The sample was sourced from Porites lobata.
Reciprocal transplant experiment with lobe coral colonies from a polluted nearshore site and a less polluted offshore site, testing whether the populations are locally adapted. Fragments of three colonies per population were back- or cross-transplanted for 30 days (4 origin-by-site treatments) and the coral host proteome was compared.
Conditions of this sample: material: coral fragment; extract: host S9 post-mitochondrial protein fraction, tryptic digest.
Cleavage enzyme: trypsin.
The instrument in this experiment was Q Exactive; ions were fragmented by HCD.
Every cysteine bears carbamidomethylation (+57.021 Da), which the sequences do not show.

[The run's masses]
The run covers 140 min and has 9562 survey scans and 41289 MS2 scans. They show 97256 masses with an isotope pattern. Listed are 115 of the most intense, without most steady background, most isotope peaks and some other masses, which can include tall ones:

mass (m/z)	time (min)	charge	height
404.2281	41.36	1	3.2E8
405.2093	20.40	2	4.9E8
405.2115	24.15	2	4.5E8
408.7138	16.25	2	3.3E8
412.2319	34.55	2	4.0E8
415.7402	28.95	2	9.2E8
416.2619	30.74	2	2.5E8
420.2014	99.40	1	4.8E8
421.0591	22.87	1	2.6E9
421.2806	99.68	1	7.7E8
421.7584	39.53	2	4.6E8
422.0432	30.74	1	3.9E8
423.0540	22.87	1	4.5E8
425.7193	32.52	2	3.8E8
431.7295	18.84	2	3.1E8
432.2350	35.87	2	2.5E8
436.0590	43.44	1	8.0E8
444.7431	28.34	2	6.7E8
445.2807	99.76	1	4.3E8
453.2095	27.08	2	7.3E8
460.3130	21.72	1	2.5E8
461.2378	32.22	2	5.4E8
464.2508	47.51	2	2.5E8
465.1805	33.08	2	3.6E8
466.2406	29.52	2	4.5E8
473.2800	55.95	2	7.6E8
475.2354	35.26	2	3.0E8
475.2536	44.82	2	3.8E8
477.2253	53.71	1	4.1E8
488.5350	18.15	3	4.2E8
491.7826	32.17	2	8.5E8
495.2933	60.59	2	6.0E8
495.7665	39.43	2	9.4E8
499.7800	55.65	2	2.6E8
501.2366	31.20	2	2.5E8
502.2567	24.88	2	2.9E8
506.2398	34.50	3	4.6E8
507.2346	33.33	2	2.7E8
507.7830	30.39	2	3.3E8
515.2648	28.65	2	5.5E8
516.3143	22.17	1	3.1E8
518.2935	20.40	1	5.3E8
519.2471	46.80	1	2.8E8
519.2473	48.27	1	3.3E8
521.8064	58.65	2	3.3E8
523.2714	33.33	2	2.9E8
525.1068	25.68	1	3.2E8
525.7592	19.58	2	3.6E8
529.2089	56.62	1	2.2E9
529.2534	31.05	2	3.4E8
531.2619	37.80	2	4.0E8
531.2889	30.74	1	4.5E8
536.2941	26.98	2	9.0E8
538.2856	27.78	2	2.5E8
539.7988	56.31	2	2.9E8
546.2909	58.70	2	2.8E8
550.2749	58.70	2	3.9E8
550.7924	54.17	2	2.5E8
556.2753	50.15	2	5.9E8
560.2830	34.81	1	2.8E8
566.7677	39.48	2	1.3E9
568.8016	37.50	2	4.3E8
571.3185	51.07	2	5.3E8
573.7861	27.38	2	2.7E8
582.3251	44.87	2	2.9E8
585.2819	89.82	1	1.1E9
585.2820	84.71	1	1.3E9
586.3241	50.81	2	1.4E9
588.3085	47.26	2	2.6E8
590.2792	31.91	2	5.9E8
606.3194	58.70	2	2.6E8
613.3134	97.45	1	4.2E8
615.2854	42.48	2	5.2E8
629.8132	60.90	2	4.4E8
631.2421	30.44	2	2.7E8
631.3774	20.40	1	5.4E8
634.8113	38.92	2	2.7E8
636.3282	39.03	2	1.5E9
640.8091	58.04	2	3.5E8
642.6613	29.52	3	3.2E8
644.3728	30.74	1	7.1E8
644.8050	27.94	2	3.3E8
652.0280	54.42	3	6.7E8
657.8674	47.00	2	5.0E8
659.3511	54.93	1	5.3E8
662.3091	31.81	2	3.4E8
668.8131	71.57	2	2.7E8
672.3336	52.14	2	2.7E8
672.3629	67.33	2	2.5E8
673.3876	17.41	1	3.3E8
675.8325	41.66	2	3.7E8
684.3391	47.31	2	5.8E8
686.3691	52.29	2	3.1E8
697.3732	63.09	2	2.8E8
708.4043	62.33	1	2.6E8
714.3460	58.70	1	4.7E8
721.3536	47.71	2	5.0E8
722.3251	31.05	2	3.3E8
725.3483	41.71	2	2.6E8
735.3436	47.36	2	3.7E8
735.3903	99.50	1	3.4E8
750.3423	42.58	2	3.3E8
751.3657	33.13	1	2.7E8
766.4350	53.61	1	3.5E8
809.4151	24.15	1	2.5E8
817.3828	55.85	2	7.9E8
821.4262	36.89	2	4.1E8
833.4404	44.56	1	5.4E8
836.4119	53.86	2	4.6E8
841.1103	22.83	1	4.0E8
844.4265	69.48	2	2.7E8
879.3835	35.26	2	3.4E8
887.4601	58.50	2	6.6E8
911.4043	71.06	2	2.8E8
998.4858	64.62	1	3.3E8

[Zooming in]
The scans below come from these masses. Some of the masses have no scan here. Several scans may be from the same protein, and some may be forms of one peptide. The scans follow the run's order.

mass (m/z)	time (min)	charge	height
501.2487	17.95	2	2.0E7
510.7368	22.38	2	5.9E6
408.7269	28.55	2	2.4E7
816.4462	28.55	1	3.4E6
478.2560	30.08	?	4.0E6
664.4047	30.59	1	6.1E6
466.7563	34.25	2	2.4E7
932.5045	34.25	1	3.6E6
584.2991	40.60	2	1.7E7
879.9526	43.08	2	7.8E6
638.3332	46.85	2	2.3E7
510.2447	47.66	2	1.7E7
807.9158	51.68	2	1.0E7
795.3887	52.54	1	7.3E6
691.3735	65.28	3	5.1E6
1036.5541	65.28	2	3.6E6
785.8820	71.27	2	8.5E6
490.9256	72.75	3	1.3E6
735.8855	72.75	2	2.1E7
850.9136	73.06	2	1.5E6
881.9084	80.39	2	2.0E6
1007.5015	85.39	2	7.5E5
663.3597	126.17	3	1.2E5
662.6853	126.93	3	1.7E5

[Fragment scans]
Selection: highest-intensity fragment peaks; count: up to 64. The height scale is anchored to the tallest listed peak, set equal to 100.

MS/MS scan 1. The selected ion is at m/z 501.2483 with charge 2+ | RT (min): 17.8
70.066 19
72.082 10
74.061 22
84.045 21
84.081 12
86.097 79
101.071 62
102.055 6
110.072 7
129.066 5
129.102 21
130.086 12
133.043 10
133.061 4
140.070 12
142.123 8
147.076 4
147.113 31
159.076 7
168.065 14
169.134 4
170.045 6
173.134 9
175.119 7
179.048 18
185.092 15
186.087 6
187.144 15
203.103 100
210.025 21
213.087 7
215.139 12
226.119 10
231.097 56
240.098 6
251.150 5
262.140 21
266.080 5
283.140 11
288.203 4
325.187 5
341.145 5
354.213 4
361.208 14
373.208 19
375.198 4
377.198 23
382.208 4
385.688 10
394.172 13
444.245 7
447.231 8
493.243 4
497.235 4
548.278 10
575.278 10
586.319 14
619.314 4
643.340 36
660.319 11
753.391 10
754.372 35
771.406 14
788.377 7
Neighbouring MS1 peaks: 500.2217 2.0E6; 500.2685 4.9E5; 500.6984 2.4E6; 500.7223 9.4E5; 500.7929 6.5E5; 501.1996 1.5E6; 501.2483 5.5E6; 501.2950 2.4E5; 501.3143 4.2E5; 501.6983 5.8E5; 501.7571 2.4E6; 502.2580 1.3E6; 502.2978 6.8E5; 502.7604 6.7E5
Ion assignments: {"203.103": "a2", "101.071": "immonium Q", "231.097": "b2", "643.340": "y6", "754.372": "y7-NH3", "147.113": "y1", "377.198": "y7-H2O^2+", "74.061": "a1", "84.045": "immonium E-H2O", "129.102": "y1-H2O", "262.140": "y2", "70.066": "immonium P", "361.208": "y3", "586.319": "y5", "771.406": "y7", "84.081": "immonium K-NH3", "130.086": "y1-NH3", "283.140": "internal-QGP", "72.082": "immonium V", "226.119": "internal-PQ", "753.391": "y7-H2O", "213.087": "b2-H2O", "186.087": "internal-QG", "102.055": "immonium E", "325.187": "internal-PQV", "341.145": "b3-H2O", "382.208": "internal-GPQV"}
Proposed sequence: TEQGPQVDK
ID confidence: almost certain
Could also be: none

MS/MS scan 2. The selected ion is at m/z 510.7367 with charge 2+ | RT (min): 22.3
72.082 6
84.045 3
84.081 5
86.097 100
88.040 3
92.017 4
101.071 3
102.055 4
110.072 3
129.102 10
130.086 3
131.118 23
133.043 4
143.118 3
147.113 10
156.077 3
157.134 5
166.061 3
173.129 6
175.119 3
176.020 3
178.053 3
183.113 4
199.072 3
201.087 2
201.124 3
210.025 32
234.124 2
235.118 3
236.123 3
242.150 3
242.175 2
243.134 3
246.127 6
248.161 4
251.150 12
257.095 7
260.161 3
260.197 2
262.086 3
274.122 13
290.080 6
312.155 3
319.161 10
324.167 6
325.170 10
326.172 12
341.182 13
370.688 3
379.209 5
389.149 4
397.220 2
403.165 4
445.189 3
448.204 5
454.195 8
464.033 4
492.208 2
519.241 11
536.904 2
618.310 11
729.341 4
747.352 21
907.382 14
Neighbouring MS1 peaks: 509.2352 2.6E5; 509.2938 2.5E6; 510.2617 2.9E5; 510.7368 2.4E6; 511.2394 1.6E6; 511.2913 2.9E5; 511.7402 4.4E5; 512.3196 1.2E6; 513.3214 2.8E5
Ion assignments: {"86.097": "immonium L/I", "747.352": "y7", "907.382": "y8", "274.122": "b2", "618.310": "y6", "519.241": "y5", "147.113": "y1", "319.161": "y3", "129.102": "y1-H2O", "454.195": "y8^2+", "72.082": "immonium V", "290.080": "internal-CE", "246.127": "a2", "448.204": "y4", "84.081": "immonium K-NH3", "102.055": "immonium E", "403.165": "b3", "729.341": "y7-H2O", "133.043": "immonium C(cam)", "389.149": "internal-CEV", "130.086": "y1-NH3", "445.189": "y8-H2O^2+", "262.086": "internal-CE-CO", "84.045": "immonium E-H2O", "88.040": "immonium D", "201.087": "internal-AE"}
Proposed sequence: ICEVAEGDK
ID confidence: almost certain
Could also be: none

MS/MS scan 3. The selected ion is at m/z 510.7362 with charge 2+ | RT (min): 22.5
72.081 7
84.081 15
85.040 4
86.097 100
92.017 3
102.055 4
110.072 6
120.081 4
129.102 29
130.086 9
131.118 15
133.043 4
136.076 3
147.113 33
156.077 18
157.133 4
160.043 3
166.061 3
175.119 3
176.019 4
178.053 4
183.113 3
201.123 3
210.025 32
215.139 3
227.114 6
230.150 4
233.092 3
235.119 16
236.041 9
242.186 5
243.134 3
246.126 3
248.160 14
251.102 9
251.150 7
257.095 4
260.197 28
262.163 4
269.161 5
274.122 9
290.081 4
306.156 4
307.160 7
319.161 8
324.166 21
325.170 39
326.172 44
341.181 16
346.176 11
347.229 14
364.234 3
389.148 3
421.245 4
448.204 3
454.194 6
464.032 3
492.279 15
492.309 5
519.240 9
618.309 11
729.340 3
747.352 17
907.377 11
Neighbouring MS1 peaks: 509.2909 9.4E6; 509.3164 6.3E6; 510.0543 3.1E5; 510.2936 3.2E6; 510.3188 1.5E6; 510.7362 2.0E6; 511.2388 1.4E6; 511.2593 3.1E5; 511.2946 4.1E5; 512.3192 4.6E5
The same precursor as scan 2 and at about the same time. The peaks in common include scan 2's y1, y3, y4, y5, y6, y7, y8 and y8^2+.
Ion assignments: {"86.097": "immonium L/I", "147.113": "y1", "129.102": "y1-H2O", "747.352": "y7", "84.081": "immonium K-NH3", "907.377": "y8", "618.309": "y6", "519.240": "y5", "274.122": "b2", "130.086": "y1-NH3", "319.161": "y3", "72.081": "immonium V", "454.194": "y8^2+", "133.043": "immonium C(cam)", "102.055": "immonium E", "246.126": "a2", "448.204": "y4", "729.340": "y7-H2O", "389.148": "internal-CEV"}
Proposed sequence: ICEVAEGDK
ID confidence: almost certain
Could also be: none

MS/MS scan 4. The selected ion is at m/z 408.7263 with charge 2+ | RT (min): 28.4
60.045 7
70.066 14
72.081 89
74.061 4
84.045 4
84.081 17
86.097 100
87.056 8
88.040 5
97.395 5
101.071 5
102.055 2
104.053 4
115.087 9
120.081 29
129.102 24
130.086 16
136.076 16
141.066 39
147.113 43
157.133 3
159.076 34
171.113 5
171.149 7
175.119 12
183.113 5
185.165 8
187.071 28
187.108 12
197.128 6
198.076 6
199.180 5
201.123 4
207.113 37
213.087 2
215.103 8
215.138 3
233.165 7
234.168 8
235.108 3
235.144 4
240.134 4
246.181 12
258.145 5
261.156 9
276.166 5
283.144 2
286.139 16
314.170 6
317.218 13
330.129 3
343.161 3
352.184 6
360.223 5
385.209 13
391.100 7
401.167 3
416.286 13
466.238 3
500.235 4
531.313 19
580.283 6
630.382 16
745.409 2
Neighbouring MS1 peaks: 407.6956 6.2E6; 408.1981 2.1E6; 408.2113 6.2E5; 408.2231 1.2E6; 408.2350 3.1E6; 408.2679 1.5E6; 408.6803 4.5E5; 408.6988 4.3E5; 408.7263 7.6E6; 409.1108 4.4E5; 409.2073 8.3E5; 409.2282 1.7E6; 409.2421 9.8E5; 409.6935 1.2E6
Ion assignments: {"72.081": "immonium V", "147.113": "y1", "159.076": "a2", "187.071": "b2", "129.102": "y1-H2O", "531.313": "y5", "84.081": "immonium K-NH3", "130.086": "y1-NH3", "286.139": "b3", "630.382": "y6", "317.218": "y3", "416.286": "y4", "385.209": "internal-VDVA", "246.181": "y2", "314.170": "internal-VDV", "258.145": "a3", "88.040": "immonium D", "500.235": "b5", "330.129": "internal-DVD", "401.167": "b4", "745.409": "y7"}
Proposed sequence: ADVDVAVK
ID confidence: almost certain
Could also be: none

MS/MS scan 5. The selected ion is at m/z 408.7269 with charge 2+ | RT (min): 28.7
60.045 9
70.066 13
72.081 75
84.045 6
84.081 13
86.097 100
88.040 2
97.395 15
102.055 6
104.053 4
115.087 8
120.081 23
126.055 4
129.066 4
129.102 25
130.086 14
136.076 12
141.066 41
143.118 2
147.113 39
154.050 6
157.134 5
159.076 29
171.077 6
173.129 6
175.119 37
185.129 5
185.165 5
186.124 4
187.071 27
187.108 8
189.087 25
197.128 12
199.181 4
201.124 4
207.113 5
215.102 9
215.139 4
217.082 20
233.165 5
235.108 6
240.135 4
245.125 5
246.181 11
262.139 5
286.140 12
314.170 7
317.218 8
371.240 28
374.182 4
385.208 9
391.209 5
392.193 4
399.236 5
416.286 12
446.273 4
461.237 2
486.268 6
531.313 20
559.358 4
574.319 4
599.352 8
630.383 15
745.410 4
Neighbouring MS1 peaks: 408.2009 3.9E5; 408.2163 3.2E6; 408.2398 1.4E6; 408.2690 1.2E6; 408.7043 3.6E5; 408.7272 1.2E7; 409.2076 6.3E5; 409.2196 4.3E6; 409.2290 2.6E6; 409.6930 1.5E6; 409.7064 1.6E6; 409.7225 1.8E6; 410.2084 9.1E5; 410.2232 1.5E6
The same precursor as scan 4 and at about the same time. Recurring here: scan 4's b3, y1, y2, y3, y4, y5, y6 and y7.
Ion assignments: {"72.081": "immonium V", "147.113": "y1", "159.076": "a2", "187.071": "b2", "129.102": "y1-H2O", "531.313": "y5", "630.383": "y6", "130.086": "y1-NH3", "84.081": "immonium K-NH3", "416.286": "y4", "286.140": "b3", "246.181": "y2", "385.208": "internal-VDVA", "317.218": "y3", "314.170": "internal-VDV", "745.410": "y7", "88.040": "immonium D"}
Proposed sequence: ADVDVAVK
ID confidence: almost certain
Could also be: none

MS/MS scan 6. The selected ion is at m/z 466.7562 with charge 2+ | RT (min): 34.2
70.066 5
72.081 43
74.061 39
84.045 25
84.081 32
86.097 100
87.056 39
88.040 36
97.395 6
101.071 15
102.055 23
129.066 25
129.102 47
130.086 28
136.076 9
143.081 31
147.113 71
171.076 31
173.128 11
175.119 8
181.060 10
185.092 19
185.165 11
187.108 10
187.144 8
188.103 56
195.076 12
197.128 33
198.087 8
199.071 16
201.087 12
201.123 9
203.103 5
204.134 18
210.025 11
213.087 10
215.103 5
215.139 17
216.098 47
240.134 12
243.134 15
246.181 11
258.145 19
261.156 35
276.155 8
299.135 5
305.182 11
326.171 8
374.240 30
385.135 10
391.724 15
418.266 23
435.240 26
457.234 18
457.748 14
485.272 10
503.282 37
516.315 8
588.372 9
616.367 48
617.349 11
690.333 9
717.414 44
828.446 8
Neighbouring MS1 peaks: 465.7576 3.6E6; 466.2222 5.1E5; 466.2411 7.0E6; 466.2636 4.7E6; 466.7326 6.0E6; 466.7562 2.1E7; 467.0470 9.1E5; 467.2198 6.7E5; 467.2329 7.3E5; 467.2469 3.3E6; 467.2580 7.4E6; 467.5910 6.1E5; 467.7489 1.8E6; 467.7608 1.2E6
Ion assignments: {"86.097": "immonium L/I", "147.113": "y1", "188.103": "a2", "616.367": "y6", "216.098": "b2", "129.102": "y1-H2O", "717.414": "y7", "74.061": "immonium T", "87.056": "a1", "503.282": "y5", "261.156": "y3", "197.128": "internal-TL-H2O", "84.081": "immonium K-NH3", "374.240": "y4", "130.086": "y1-NH3", "84.045": "immonium E-H2O", "102.055": "immonium E", "185.092": "internal-TT-H2O", "204.134": "y2", "215.139": "internal-TL", "199.071": "b2-NH3", "243.134": "internal-LE", "457.748": "precursor-H2O^2+", "485.272": "y5-H2O", "187.108": "y2-NH3", "187.144": "internal-TL-CO", "198.087": "b2-H2O", "299.135": "b3-H2O", "203.103": "internal-TT"}
Proposed sequence: NTTLELGGK
ID confidence: almost certain
Could also be: none

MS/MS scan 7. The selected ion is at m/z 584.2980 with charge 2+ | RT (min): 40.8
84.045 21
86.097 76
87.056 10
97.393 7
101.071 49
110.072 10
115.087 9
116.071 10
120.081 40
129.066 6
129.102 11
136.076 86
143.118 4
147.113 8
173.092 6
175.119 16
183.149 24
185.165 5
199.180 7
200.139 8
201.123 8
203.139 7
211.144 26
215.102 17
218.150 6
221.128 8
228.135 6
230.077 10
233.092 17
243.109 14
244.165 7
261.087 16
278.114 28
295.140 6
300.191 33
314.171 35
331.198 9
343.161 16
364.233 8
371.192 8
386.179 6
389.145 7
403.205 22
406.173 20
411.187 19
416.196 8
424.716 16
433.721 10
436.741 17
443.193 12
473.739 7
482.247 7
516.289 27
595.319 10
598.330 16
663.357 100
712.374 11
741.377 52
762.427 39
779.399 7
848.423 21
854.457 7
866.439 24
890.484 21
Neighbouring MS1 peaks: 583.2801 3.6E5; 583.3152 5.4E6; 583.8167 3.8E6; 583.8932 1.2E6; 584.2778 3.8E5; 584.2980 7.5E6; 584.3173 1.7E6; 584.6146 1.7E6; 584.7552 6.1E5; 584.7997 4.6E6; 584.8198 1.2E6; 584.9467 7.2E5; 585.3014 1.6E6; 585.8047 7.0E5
Ion assignments: {"663.357": "y5", "136.076": "immonium Y", "86.097": "immonium L/I", "101.071": "immonium Q", "120.081": "immonium F", "762.427": "y6", "278.114": "b2", "516.289": "y4", "403.205": "y3", "84.045": "immonium Q-NH3", "890.484": "y7", "406.173": "b3", "261.087": "b2-NH3", "175.119": "y1", "243.109": "internal-NQ", "87.056": "immonium N", "200.139": "internal-QV-CO", "389.145": "b3-NH3", "228.135": "internal-QV", "386.179": "y3-NH3"}
Proposed sequence: YNQVFINNR
ID confidence: almost certain
Could also be: none

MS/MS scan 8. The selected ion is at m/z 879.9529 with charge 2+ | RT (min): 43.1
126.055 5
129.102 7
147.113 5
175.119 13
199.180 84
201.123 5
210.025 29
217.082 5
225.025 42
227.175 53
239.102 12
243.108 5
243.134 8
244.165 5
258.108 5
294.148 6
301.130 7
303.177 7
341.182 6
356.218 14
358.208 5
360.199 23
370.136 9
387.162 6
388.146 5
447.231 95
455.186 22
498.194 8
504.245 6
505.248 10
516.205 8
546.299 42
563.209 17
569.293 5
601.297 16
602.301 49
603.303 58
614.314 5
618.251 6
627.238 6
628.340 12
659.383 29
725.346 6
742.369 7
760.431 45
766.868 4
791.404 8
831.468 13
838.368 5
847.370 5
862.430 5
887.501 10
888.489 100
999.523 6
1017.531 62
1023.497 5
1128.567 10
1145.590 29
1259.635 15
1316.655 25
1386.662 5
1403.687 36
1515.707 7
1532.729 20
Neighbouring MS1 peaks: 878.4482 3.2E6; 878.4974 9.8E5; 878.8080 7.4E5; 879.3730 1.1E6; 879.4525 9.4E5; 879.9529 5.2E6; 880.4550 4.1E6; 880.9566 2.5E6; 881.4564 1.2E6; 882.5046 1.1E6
Ion assignments: {"888.489": "y10", "447.231": "y5", "199.180": "a2", "1017.531": "y11", "227.175": "b2", "760.431": "y8", "546.299": "y6", "1403.687": "y15", "659.383": "y7", "1145.590": "y12", "1316.655": "y14", "360.199": "y4", "1532.729": "y16", "1259.635": "y13", "356.218": "b3", "831.468": "y9", "175.119": "y1", "1128.567": "y12-NH3", "243.134": "internal-IE", "1515.707": "y16-NH3", "303.177": "y3", "742.369": "b7", "387.162": "internal-SGNQ", "725.346": "b7-NH3", "999.523": "y11-H2O", "614.314": "b6", "388.146": "internal-ESGN", "243.108": "internal-NQ", "217.082": "internal-ES", "1386.662": "y15-NH3", "258.108": "internal-QE", "766.868": "y16^2+"}
Proposed sequence: LIESGNQEGATLVSGGAR
ID confidence: almost certain
Could also be: none

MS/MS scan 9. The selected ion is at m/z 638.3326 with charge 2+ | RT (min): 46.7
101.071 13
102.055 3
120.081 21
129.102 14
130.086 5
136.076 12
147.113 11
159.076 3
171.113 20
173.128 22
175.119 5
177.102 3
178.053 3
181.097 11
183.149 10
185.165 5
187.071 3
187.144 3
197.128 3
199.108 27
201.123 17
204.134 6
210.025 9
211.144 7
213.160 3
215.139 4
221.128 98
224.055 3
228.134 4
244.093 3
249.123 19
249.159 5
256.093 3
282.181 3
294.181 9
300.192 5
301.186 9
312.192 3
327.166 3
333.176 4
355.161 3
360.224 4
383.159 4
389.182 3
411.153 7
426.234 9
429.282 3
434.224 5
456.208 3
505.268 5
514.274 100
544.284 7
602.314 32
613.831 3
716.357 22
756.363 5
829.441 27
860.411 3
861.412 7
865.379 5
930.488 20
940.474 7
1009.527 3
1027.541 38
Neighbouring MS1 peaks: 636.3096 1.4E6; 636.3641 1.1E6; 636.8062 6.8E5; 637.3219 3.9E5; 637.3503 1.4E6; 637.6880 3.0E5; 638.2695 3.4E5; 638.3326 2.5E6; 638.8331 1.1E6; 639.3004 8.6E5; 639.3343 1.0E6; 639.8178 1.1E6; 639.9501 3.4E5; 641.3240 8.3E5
Ion assignments: {"514.274": "y10^2+", "221.128": "a2", "1027.541": "y10", "602.314": "y6", "199.108": "internal-PT", "829.441": "y8", "716.357": "y7", "120.081": "immonium F", "930.488": "y9", "171.113": "internal-PT-CO", "249.123": "b2", "129.102": "y1-H2O", "147.113": "y1", "181.097": "internal-PT-H2O", "294.181": "internal-PTI-H2O", "426.234": "internal-PTIN", "130.086": "y1-NH3", "434.224": "y4", "228.134": "internal-IN", "333.176": "y3", "215.139": "internal-TI", "187.144": "internal-TI-CO", "197.128": "internal-TI-H2O", "312.192": "internal-PTI", "102.055": "immonium E", "1009.527": "y10-H2O", "187.071": "internal-GE", "327.166": "internal-PATG", "456.208": "internal-PATGE", "159.076": "internal-TG"}
Proposed sequence: TFPTINPATGEK
ID confidence: almost certain
Could also be: none

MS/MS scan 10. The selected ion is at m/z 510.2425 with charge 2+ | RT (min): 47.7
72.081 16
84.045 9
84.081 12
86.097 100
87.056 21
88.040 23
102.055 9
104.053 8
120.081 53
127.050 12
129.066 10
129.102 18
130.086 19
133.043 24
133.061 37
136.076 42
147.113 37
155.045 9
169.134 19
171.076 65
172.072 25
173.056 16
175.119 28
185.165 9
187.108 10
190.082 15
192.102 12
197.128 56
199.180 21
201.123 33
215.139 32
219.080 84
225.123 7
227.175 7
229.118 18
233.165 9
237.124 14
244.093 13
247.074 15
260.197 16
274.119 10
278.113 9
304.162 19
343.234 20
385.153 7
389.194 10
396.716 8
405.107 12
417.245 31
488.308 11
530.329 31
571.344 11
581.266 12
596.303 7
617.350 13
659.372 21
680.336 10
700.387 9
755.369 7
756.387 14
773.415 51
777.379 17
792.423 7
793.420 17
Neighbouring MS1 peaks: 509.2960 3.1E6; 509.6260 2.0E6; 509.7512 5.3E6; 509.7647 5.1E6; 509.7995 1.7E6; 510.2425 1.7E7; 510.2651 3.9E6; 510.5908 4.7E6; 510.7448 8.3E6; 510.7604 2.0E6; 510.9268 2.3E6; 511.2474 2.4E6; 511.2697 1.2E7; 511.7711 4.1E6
Ion assignments: {"86.097": "immonium L/I", "219.080": "a2", "773.415": "y6", "530.329": "y4", "417.245": "y3", "175.119": "y1", "88.040": "a1", "659.372": "y5", "87.056": "immonium N", "304.162": "y2", "247.074": "b2", "756.387": "y6-NH3", "84.045": "immonium E-H2O", "102.055": "immonium E", "104.053": "immonium M"}
Proposed sequence: DMNELIER
ID confidence: highly likely
Could also be: none

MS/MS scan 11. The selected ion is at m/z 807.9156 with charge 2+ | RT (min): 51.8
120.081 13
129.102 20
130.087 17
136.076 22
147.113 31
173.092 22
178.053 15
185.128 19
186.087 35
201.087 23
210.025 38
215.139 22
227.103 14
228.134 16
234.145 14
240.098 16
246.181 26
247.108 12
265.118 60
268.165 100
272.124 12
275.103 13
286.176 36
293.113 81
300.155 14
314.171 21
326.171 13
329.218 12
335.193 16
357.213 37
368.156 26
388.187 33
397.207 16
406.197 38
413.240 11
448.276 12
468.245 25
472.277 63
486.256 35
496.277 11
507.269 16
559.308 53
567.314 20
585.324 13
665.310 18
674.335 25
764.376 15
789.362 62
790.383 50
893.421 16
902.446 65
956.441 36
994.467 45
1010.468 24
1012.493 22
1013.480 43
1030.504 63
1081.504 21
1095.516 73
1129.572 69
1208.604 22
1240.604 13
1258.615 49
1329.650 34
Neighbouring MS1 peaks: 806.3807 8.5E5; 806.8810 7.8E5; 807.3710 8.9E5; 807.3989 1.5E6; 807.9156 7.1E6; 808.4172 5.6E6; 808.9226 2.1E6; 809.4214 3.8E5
Ion assignments: {"268.165": "b3-H2O", "1129.572": "y10", "902.446": "y8", "472.277": "y4", "1030.504": "y9", "789.362": "y7", "559.308": "y5", "1258.615": "y11", "1013.480": "y9-NH3", "357.213": "b4", "286.176": "b3", "486.256": "b5", "1329.650": "y12", "147.113": "y1", "246.181": "y2", "674.335": "y6", "468.245": "b5-H2O", "201.087": "internal-AE", "1012.493": "y9-H2O", "215.139": "internal-TL", "173.092": "b2", "314.171": "internal-LAE", "567.314": "b6-H2O", "129.102": "y1-H2O", "185.128": "internal-LA", "130.087": "y1-NH3", "228.134": "internal-VQ", "300.155": "internal-AEV", "227.103": "internal-PE", "326.171": "internal-PEV", "585.324": "b6", "1240.604": "b12", "329.218": "a4", "413.240": "internal-LAEV"}
Proposed sequence: ATLAEVQIDDSPEVK
ID confidence: almost certain
Could also be: none

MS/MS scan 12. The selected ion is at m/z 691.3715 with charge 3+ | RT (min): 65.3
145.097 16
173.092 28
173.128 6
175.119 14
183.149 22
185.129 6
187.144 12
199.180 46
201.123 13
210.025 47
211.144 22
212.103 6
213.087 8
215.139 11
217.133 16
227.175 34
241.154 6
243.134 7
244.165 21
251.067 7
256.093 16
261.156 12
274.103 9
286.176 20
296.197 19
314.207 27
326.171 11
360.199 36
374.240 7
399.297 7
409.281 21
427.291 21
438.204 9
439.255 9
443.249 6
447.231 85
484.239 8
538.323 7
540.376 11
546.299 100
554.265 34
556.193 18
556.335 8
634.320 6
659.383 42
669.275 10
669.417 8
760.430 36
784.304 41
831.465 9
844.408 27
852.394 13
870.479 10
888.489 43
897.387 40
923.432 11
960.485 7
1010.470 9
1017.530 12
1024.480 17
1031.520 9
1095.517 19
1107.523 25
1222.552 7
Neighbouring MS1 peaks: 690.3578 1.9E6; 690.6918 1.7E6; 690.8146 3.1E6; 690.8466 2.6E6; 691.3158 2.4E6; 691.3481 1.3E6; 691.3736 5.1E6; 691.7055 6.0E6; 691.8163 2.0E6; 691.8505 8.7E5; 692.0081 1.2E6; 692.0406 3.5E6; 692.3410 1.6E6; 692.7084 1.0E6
Relative to scan 8, the neutral mass is about 313.20 Da heavier. Shared peaks include that scan's y4, y5, y6, y7, y8, y9, y10 and y11. Shifted by that mass: scan 8's b3 to 669.417 (b6 here).
Ion assignments: {"546.299": "y6", "447.231": "y5", "199.180": "a2", "888.489": "y10", "659.383": "y7", "760.430": "y8", "360.199": "y4", "227.175": "b2", "173.092": "internal-AT", "314.207": "b3", "427.291": "b4", "409.281": "b4-H2O", "286.176": "internal-ATL", "296.197": "b3-H2O", "256.093": "internal-ESG-H2O", "145.097": "internal-AT-CO", "175.119": "y1", "201.123": "internal-LS", "187.144": "internal-TL-CO", "1017.530": "y11", "215.139": "internal-TL", "540.376": "b5", "870.479": "y10-H2O", "831.465": "y9", "274.103": "internal-ESG", "669.417": "b6", "399.297": "a4", "243.134": "internal-IE", "173.128": "internal-LS-CO", "443.249": "internal-SLIE"}
Proposed sequence: ILSLIESGNQEGATLVSGGAR
ID confidence: almost certain
Could also be: none

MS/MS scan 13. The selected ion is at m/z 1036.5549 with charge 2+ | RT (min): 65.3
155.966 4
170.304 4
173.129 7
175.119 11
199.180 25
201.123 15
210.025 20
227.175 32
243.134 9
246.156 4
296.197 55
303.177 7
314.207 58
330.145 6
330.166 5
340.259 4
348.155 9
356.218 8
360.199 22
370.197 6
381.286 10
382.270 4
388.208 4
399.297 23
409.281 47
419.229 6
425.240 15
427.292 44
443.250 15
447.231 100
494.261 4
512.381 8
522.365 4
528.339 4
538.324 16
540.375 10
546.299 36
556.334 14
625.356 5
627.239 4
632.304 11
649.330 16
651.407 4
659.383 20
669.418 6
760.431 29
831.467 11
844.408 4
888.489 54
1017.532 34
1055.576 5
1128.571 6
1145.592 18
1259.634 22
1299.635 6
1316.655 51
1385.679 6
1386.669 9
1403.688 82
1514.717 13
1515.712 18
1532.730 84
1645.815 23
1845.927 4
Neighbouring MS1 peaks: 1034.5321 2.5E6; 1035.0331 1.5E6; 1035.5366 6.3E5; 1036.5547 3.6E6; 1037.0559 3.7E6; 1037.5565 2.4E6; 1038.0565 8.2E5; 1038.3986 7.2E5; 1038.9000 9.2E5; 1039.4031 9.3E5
The same neutral mass as scan 12, at another charge and at about the same time. The peaks in common include scan 12's y4, y5, y6, y7, y8, y9, y10 and y11.
Ion assignments: {"447.231": "y5", "1532.730": "y16", "1403.688": "y15", "314.207": "b3", "296.197": "b3-H2O", "888.489": "y10", "1316.655": "y14", "409.281": "b4-H2O", "427.292": "b4", "546.299": "y6", "1017.532": "y11", "227.175": "b2", "760.431": "y8", "199.180": "a2", "1645.815": "y17", "399.297": "a4", "1259.634": "y13", "360.199": "y4", "659.383": "y7", "1515.712": "y16-NH3", "1145.592": "y12", "201.123": "internal-LS", "443.250": "internal-SLIE", "1514.717": "y16-H2O", "831.467": "y9", "175.119": "y1", "540.375": "b5", "1386.669": "y15-NH3", "243.134": "internal-IE", "512.381": "a5", "356.218": "internal-LIE", "303.177": "y3", "173.129": "internal-LS-CO", "1385.679": "y15-H2O", "1128.571": "y12-NH3", "669.418": "b6", "1299.635": "y14-NH3", "330.166": "internal-IES", "1055.576": "b10", "1845.927": "y19", "522.365": "b5-H2O", "651.407": "b6-H2O", "246.156": "y2"}
Proposed sequence: ILSLIESGNQEGATLVSGGAR
ID confidence: almost certain
Could also be: none

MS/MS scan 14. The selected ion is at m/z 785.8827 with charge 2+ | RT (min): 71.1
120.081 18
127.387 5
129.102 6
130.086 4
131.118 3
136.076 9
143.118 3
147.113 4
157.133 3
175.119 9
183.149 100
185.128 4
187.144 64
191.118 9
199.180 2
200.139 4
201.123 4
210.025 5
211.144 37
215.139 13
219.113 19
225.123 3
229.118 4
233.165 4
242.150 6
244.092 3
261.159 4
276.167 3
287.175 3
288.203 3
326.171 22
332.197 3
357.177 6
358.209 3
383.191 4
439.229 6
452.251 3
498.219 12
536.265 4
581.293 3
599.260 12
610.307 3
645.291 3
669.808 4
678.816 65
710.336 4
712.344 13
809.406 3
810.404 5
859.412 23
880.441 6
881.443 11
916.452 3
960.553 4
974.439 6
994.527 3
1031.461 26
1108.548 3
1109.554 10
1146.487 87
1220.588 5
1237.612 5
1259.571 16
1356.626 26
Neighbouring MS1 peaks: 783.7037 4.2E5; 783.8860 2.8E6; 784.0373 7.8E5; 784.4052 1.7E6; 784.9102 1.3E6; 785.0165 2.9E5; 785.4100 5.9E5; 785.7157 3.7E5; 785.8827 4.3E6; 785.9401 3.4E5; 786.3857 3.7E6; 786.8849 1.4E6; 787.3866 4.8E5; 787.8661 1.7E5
Ion assignments: {"183.149": "internal-IP-CO", "1146.487": "y9", "678.816": "y11^2+", "187.144": "a2", "211.144": "internal-IP", "1031.461": "y8", "1356.626": "y11", "859.412": "b8", "326.171": "internal-PID", "120.081": "immonium F", "1259.571": "y10", "712.344": "b7", "215.139": "b2", "498.219": "internal-PIDGD", "599.260": "y4", "175.119": "y1", "136.076": "immonium Y", "439.229": "y3", "974.439": "y7", "233.165": "internal-FL-CO", "261.159": "internal-FL", "669.808": "y11-H2O^2+", "383.191": "internal-PIDG", "201.123": "internal-ID-CO", "229.118": "internal-ID", "645.291": "internal-PIDGDF", "276.167": "y2"}
Proposed sequence: TIPIDGDFLCYTR
ID confidence: almost certain
Could also be: none
Another precursor seems to contribute: FAIQDIAVEESFAK/2 at m/z 784.41, with y1 147.113, b2 219.113, b3 332.197, y4 452.251, y5 581.293, y6 710.336, y7 809.406, y8 880.441, y10 1108.548

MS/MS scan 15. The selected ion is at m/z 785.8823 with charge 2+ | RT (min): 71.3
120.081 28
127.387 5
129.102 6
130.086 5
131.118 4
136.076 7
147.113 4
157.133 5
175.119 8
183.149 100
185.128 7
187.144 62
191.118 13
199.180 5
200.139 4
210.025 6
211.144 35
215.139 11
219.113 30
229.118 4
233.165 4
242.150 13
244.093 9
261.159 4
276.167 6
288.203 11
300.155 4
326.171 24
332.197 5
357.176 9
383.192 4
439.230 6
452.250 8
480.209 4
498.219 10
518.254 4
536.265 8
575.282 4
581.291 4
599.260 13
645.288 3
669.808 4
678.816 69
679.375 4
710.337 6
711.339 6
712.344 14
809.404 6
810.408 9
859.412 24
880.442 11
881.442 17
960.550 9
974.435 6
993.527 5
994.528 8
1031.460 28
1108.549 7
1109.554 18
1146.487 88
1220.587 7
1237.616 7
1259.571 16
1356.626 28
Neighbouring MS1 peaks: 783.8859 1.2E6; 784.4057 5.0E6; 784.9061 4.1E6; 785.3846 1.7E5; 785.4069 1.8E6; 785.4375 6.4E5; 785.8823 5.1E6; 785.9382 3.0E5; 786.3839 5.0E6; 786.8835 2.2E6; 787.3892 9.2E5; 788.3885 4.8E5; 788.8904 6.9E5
The same precursor as scan 14 and at about the same time. Recurring here: scan 14's y3, y4, y7, y8, y9, y10, y11 and y11^2+.
Ion assignments: {"183.149": "internal-IP-CO", "1146.487": "y9", "678.816": "y11^2+", "187.144": "a2", "211.144": "internal-IP", "120.081": "immonium F", "1031.460": "y8", "1356.626": "y11", "859.412": "b8", "326.171": "internal-PID", "1259.571": "y10", "712.344": "b7", "599.260": "y4", "215.139": "b2", "498.219": "internal-PIDGD", "175.119": "y1", "136.076": "immonium Y", "439.230": "y3", "974.435": "y7", "276.167": "y2", "229.118": "internal-ID", "669.808": "y11-H2O^2+", "261.159": "internal-FL", "233.165": "internal-FL-CO", "383.192": "internal-PIDG", "645.288": "internal-PIDGDF"}
Proposed sequence: TIPIDGDFLCYTR
ID confidence: almost certain
Could also be: none
Another precursor seems to contribute: FAIQDIAVEESFAK/2 at m/z 784.40, with y1 147.113, b2 219.113, b3 332.197, y4 452.250, b5 575.282, y5 581.291, y6 710.337, y7 809.404, y8 880.442, y9 993.527, y10 1108.549

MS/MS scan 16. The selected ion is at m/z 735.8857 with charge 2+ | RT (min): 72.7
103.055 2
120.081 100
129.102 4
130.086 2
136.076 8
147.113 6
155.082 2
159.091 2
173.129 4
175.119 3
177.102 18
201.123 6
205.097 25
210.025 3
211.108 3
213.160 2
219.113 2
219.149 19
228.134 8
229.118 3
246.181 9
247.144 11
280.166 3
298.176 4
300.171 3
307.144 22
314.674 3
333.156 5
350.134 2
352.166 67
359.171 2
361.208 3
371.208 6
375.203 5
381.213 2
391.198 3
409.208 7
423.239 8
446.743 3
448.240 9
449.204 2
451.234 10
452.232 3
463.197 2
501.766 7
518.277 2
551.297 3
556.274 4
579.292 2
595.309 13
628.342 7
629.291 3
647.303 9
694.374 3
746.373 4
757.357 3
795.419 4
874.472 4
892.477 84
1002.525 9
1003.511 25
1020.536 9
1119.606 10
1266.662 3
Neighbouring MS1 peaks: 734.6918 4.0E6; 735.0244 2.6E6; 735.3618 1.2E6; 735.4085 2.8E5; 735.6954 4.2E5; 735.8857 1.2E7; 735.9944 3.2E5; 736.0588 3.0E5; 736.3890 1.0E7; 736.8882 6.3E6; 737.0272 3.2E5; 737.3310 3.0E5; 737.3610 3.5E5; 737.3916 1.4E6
Ion assignments: {"120.081": "immonium F", "892.477": "y8", "352.166": "b3", "1003.511": "y9-NH3", "205.097": "b2", "219.149": "internal-FV-CO", "177.102": "a2", "595.309": "y5", "247.144": "internal-FV", "451.234": "b4", "1119.606": "y10", "1020.536": "y9", "246.181": "y2", "647.303": "internal-PTVFSD", "1002.525": "y9-H2O", "448.240": "y4", "228.134": "internal-VQ", "423.239": "a4", "501.766": "y9-H2O^2+", "201.123": "internal-TV", "147.113": "y1", "375.203": "internal-FVQ", "129.102": "y1-H2O", "874.472": "y8-H2O", "173.129": "internal-TV-CO", "795.419": "y7", "298.176": "internal-PTV", "361.208": "y3", "694.374": "y6", "446.743": "y8^2+", "551.297": "y10-H2O^2+", "280.166": "internal-PTV-H2O", "1266.662": "y11", "130.086": "y1-NH3", "449.204": "internal-VFSD", "579.292": "b5", "350.134": "internal-FSD"}
Proposed sequence: GFFVQPTVFSDVK
ID confidence: almost certain
Could also be: none

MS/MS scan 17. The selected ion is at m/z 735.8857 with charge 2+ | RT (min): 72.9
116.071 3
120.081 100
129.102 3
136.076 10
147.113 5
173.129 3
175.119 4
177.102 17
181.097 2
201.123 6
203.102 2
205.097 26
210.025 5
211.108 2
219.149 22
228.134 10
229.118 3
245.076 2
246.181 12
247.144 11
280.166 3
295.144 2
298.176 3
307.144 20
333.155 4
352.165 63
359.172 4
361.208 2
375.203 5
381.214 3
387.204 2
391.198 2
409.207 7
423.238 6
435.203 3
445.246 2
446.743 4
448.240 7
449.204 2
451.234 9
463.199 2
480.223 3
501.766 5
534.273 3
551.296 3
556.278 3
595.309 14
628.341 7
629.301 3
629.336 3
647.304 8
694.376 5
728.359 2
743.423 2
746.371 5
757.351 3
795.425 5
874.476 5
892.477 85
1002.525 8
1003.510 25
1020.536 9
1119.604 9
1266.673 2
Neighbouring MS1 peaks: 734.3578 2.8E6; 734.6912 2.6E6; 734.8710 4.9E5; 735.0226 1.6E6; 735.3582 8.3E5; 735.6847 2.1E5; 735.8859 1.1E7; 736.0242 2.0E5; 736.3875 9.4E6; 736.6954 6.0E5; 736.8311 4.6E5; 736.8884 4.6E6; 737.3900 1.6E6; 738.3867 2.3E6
Same precursor as scan 16 and at about the same time. Shared peaks include that scan's y5, y6, y7, y8, y8^2+, y9, y10 and y11.
Ion assignments: {"120.081": "immonium F", "892.477": "y8", "352.165": "b3", "205.097": "b2", "1003.510": "y9-NH3", "219.149": "internal-FV-CO", "177.102": "a2", "595.309": "y5", "246.181": "y2", "247.144": "internal-FV", "228.134": "internal-VQ", "1020.536": "y9", "451.234": "b4", "1119.604": "y10", "1002.525": "y9-H2O", "647.304": "internal-PTVFSD", "448.240": "y4", "201.123": "internal-TV", "423.238": "a4", "147.113": "y1", "694.376": "y6", "501.766": "y9-H2O^2+", "795.425": "y7", "375.203": "internal-FVQ", "446.743": "y8^2+", "551.296": "y10-H2O^2+", "129.102": "y1-H2O", "173.129": "internal-TV-CO", "298.176": "internal-PTV", "280.166": "internal-PTV-H2O", "361.208": "y3", "295.144": "internal-FF", "445.246": "internal-PTVF", "1266.673": "y11", "449.204": "internal-VFSD"}
Proposed sequence: GFFVQPTVFSDVK
ID confidence: almost certain
Could also be: none

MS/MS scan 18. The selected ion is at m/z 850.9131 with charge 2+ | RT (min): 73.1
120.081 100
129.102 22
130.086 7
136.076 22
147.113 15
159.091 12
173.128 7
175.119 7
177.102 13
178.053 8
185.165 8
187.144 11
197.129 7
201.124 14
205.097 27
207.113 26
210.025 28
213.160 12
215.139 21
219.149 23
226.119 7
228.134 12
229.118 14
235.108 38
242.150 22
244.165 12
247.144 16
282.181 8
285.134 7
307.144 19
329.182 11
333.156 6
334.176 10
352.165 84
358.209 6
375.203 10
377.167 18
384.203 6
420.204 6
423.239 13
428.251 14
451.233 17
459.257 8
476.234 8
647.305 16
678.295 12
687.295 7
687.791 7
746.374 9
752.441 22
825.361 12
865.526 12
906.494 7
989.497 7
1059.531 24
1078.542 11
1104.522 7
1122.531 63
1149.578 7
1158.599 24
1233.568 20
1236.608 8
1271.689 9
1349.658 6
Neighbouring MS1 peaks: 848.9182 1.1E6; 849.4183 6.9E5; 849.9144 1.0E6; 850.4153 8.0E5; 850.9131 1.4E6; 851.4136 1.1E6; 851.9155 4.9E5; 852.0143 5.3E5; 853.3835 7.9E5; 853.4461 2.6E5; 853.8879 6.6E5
Against scan 16, this peptide measures about 230.05 Da heavier. Shared peaks include that scan's b2, b3 and b4. Shifted by that mass: scan 16's y1 to 377.167 (y3 here), y2 to 476.234 (y4 here), y4 to 678.295 (y6 here), y5 to 825.361 (y7 here), y8 to 1122.531 (y10 here).
Ion assignments: {"120.081": "immonium F", "352.165": "b3", "1122.531": "y10", "205.097": "b2", "1233.568": "y11-NH3", "377.167": "y3", "451.233": "b4", "647.305": "internal-PTVFSD", "177.102": "a2", "423.239": "a4", "825.361": "y7", "678.295": "y6", "375.203": "internal-FVQ", "334.176": "internal-VFS", "476.234": "y4", "1104.522": "y10-H2O", "1349.658": "y12"}
Proposed sequence: GFFVQPTVFSDVKDD
ID confidence: almost certain
Could also be: none

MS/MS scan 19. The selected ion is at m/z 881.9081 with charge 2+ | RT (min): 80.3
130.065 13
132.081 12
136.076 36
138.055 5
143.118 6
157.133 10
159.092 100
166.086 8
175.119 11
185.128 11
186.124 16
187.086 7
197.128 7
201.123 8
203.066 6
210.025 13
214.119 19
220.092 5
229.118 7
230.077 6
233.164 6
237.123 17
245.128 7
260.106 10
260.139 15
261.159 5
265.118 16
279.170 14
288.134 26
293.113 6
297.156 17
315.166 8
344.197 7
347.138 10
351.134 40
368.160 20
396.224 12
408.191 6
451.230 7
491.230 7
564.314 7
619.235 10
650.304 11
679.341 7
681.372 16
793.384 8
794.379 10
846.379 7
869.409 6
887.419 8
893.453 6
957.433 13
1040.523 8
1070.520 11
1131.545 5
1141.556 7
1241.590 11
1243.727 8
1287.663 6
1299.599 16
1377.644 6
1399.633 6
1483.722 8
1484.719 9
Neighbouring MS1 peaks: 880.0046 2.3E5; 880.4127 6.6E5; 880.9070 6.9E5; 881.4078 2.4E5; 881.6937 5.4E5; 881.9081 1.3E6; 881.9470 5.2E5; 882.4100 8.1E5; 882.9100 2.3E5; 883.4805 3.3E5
Ion assignments: {"136.076": "immonium Y", "237.123": "a2", "265.118": "b2", "957.433": "y7", "175.119": "y1", "1070.520": "y8", "794.379": "y6", "679.341": "y5", "1141.556": "y9", "1399.633": "y11"}
Proposed sequence: TYVEEAIYDEFVER
ID confidence: highly likely
Could also be: none

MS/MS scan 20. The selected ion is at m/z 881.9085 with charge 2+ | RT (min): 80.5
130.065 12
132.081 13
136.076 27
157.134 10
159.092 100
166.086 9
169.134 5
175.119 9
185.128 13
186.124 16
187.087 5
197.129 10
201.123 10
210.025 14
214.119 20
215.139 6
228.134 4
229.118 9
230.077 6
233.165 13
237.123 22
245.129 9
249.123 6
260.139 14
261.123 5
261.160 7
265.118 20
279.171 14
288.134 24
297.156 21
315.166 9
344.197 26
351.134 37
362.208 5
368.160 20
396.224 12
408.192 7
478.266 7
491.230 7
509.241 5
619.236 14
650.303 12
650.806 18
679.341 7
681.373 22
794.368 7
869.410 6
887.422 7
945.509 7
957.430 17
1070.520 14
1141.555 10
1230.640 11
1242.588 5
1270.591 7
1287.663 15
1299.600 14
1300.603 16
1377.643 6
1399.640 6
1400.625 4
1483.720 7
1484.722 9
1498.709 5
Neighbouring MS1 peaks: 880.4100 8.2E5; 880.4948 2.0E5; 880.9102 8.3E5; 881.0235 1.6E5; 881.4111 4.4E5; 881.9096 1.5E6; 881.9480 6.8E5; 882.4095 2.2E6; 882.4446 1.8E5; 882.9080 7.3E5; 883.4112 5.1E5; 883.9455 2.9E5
Same precursor as scan 19 and at about the same time. Shared peaks include scan 19's b2, y1, y5, y6, y7, y8, y9 and y11.
Ion assignments: {"136.076": "immonium Y", "237.123": "a2", "265.118": "b2", "957.430": "y7", "1070.520": "y8", "1141.555": "y9", "175.119": "y1", "1270.591": "y10", "679.341": "y5", "794.368": "y6", "1399.640": "y11", "1498.709": "y12"}
Proposed sequence: TYVEEAIYDEFVER
ID confidence: almost certain
Could also be: none

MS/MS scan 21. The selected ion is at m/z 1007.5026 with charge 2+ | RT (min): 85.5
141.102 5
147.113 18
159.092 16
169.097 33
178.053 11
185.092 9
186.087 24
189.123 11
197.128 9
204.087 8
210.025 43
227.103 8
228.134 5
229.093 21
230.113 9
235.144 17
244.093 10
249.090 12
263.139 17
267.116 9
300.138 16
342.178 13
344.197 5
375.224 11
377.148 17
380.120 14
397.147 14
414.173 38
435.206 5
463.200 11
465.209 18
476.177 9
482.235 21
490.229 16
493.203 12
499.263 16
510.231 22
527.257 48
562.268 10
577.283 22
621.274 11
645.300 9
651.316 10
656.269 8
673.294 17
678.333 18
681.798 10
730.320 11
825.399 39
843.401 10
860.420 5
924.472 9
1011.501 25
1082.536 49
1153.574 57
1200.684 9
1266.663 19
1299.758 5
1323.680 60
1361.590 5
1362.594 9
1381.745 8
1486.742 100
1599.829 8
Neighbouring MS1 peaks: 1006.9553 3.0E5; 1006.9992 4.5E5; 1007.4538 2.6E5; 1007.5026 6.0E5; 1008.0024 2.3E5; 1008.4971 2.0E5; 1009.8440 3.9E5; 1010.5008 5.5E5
Ion assignments: {"1486.742": "y14", "1323.680": "y13", "1153.574": "y11", "1082.536": "y10", "527.257": "b5", "825.399": "y7", "414.173": "b4", "1011.501": "y9", "186.087": "b2", "510.231": "b5-NH3", "577.283": "y5", "229.093": "internal-NN", "1266.663": "y12", "678.333": "y6", "147.113": "y1", "673.294": "b6-NH3", "499.263": "a5", "397.147": "b4-NH3", "342.178": "internal-NNI", "375.224": "y3", "730.320": "b7-NH3", "843.401": "b8-NH3", "230.113": "internal-AAS", "924.472": "y8", "1599.829": "y15", "228.134": "internal-NI", "860.420": "b8"}
Proposed sequence: ANNNIYGLAASVFTSDIDK picked at isotope +1
ID confidence: almost certain
Could also be: none

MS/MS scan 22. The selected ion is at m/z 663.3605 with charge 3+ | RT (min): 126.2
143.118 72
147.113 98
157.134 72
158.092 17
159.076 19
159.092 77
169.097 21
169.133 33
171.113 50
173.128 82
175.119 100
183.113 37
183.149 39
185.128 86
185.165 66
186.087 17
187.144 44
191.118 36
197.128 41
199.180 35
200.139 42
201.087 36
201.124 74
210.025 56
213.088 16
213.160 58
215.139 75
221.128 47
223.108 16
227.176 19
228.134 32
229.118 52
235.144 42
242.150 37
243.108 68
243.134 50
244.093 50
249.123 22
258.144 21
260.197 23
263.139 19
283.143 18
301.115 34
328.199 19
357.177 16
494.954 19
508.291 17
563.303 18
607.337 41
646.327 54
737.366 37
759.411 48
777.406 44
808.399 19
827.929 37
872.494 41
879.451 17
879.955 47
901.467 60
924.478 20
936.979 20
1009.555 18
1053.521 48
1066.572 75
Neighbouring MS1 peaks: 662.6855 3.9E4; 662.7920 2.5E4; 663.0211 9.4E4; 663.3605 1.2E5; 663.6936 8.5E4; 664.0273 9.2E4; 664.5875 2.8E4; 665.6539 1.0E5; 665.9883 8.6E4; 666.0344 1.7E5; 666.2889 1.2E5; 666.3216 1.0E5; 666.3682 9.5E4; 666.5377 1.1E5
Ion assignments: {"175.119": "y1", "185.128": "b2", "1066.572": "y10", "157.134": "a2", "901.467": "y17^2+", "646.327": "y6", "759.411": "y7", "777.406": "y15^2+", "872.494": "y8", "827.929": "y16^2+", "936.979": "y18^2+", "1009.555": "y9", "158.092": "y1-NH3"}
Proposed sequence: IAFTGSTEIGHLIQQASGR picked at isotope +2
ID confidence: highly likely
Could also be: none

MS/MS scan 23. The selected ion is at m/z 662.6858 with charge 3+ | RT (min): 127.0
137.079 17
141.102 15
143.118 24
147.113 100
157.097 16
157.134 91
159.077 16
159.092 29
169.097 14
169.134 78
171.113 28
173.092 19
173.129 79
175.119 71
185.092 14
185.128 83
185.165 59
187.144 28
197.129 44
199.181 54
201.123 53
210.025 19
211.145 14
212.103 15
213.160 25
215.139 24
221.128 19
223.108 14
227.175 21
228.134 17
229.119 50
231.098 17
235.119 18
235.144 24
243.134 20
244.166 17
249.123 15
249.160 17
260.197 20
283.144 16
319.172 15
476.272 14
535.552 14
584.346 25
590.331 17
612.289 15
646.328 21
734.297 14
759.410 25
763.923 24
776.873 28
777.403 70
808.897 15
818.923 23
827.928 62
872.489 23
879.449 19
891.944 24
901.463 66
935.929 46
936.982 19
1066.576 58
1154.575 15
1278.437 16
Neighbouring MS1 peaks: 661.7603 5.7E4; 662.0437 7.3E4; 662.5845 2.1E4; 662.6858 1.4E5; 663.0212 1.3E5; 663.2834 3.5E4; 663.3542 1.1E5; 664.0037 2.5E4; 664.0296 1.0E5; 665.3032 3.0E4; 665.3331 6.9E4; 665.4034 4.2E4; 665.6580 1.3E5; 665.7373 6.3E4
Ion assignments: {"157.134": "a2", "185.128": "b2", "175.119": "y1", "777.403": "y15^2+", "901.463": "y17^2+", "827.928": "y16^2+", "1066.576": "y10", "759.410": "y7", "818.923": "y16-H2O^2+", "872.489": "y8", "646.328": "y6", "936.982": "y18^2+", "590.331": "y11^2+", "319.172": "y3"}
Proposed sequence: IAFTGSTEIGHLIQQASGR
ID confidence: almost certain
Could also be: none

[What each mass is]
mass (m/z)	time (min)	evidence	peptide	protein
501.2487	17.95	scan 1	TEQGPQVDK	Aldehyde dehydrogenase domain-containing protein (A0ABN8NKE3)
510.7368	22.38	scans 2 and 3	ICEVAEGDK	Aldehyde dehydrogenase domain-containing protein (A0ABN8NKE3)
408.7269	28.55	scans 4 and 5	ADVDVAVK	Aldehyde dehydrogenase domain-containing protein (A0ABN8NKE3)
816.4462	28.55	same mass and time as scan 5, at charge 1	ADVDVAVK	Aldehyde dehydrogenase domain-containing protein (A0ABN8NKE3)
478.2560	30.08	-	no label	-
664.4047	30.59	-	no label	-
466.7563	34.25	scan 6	NTTLELGGK	Aldehyde dehydrogenase domain-containing protein (A0ABN8NKE3)
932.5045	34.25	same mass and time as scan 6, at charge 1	NTTLELGGK	Aldehyde dehydrogenase domain-containing protein (A0ABN8NKE3)
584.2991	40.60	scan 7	YNQVFINNR	Aldehyde dehydrogenase domain-containing protein (A0ABN8NKE3)
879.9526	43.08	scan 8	LIESGNQEGATLVSGGAR	Aldehyde dehydrogenase domain-containing protein (A0ABN8NKE3)
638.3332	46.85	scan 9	TFPTINPATGEK	Aldehyde dehydrogenase domain-containing protein (A0ABN8NKE3)
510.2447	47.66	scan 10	DMNELIER	Aldehyde dehydrogenase domain-containing protein (A0ABN8NKE3)
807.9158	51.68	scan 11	ATLAEVQIDDSPEVK	Aldehyde dehydrogenase domain-containing protein (A0ABN8NKE3)
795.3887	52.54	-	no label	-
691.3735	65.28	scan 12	ILSLIESGNQEGATLVSGGAR	Aldehyde dehydrogenase domain-containing protein (A0ABN8NKE3)
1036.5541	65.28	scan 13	ILSLIESGNQEGATLVSGGAR	Aldehyde dehydrogenase domain-containing protein (A0ABN8NKE3)
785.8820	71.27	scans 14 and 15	TIPIDGDFLCYTR	Aldehyde dehydrogenase domain-containing protein (A0ABN8NKE3)
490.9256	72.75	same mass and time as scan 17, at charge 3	GFFVQPTVFSDVK	Aldehyde dehydrogenase domain-containing protein (A0ABN8NKE3)
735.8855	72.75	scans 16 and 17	GFFVQPTVFSDVK	Aldehyde dehydrogenase domain-containing protein (A0ABN8NKE3)
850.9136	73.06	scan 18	GFFVQPTVFSDVKDD	Aldehyde dehydrogenase domain-containing protein (A0ABN8NKE3)
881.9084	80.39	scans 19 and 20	TYVEEAIYDEFVER	Aldehyde dehydrogenase domain-containing protein (A0ABN8NKE3)
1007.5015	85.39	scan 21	ANNNIYGLAASVFTSDIDK picked at isotope +1	Aldehyde dehydrogenase domain-containing protein (A0ABN8NKE3)
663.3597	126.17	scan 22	IAFTGSTEIGHLIQQASGR picked at isotope +2	Aldehyde dehydrogenase domain-containing protein (A0ABN8NKE3)
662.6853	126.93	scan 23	IAFTGSTEIGHLIQQASGR	Aldehyde dehydrogenase domain-containing protein (A0ABN8NKE3)

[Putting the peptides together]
- Scans 1, 2, 3, 4, 5, 6, 7, 8, 9, 10, 11, 12, 13, 14, 15, 16, 17, 18, 19, 20, 21, 22 and 23: 16 peptides of Aldehyde dehydrogenase domain-containing protein (PLOB_00021531, A0ABN8NKE3). These scans cover residues 34-57, 66-94, 173-185, 271-289, 294-302, 338-351, 369-377, 383-403, 408-422 and 442-468 of its 530 residues.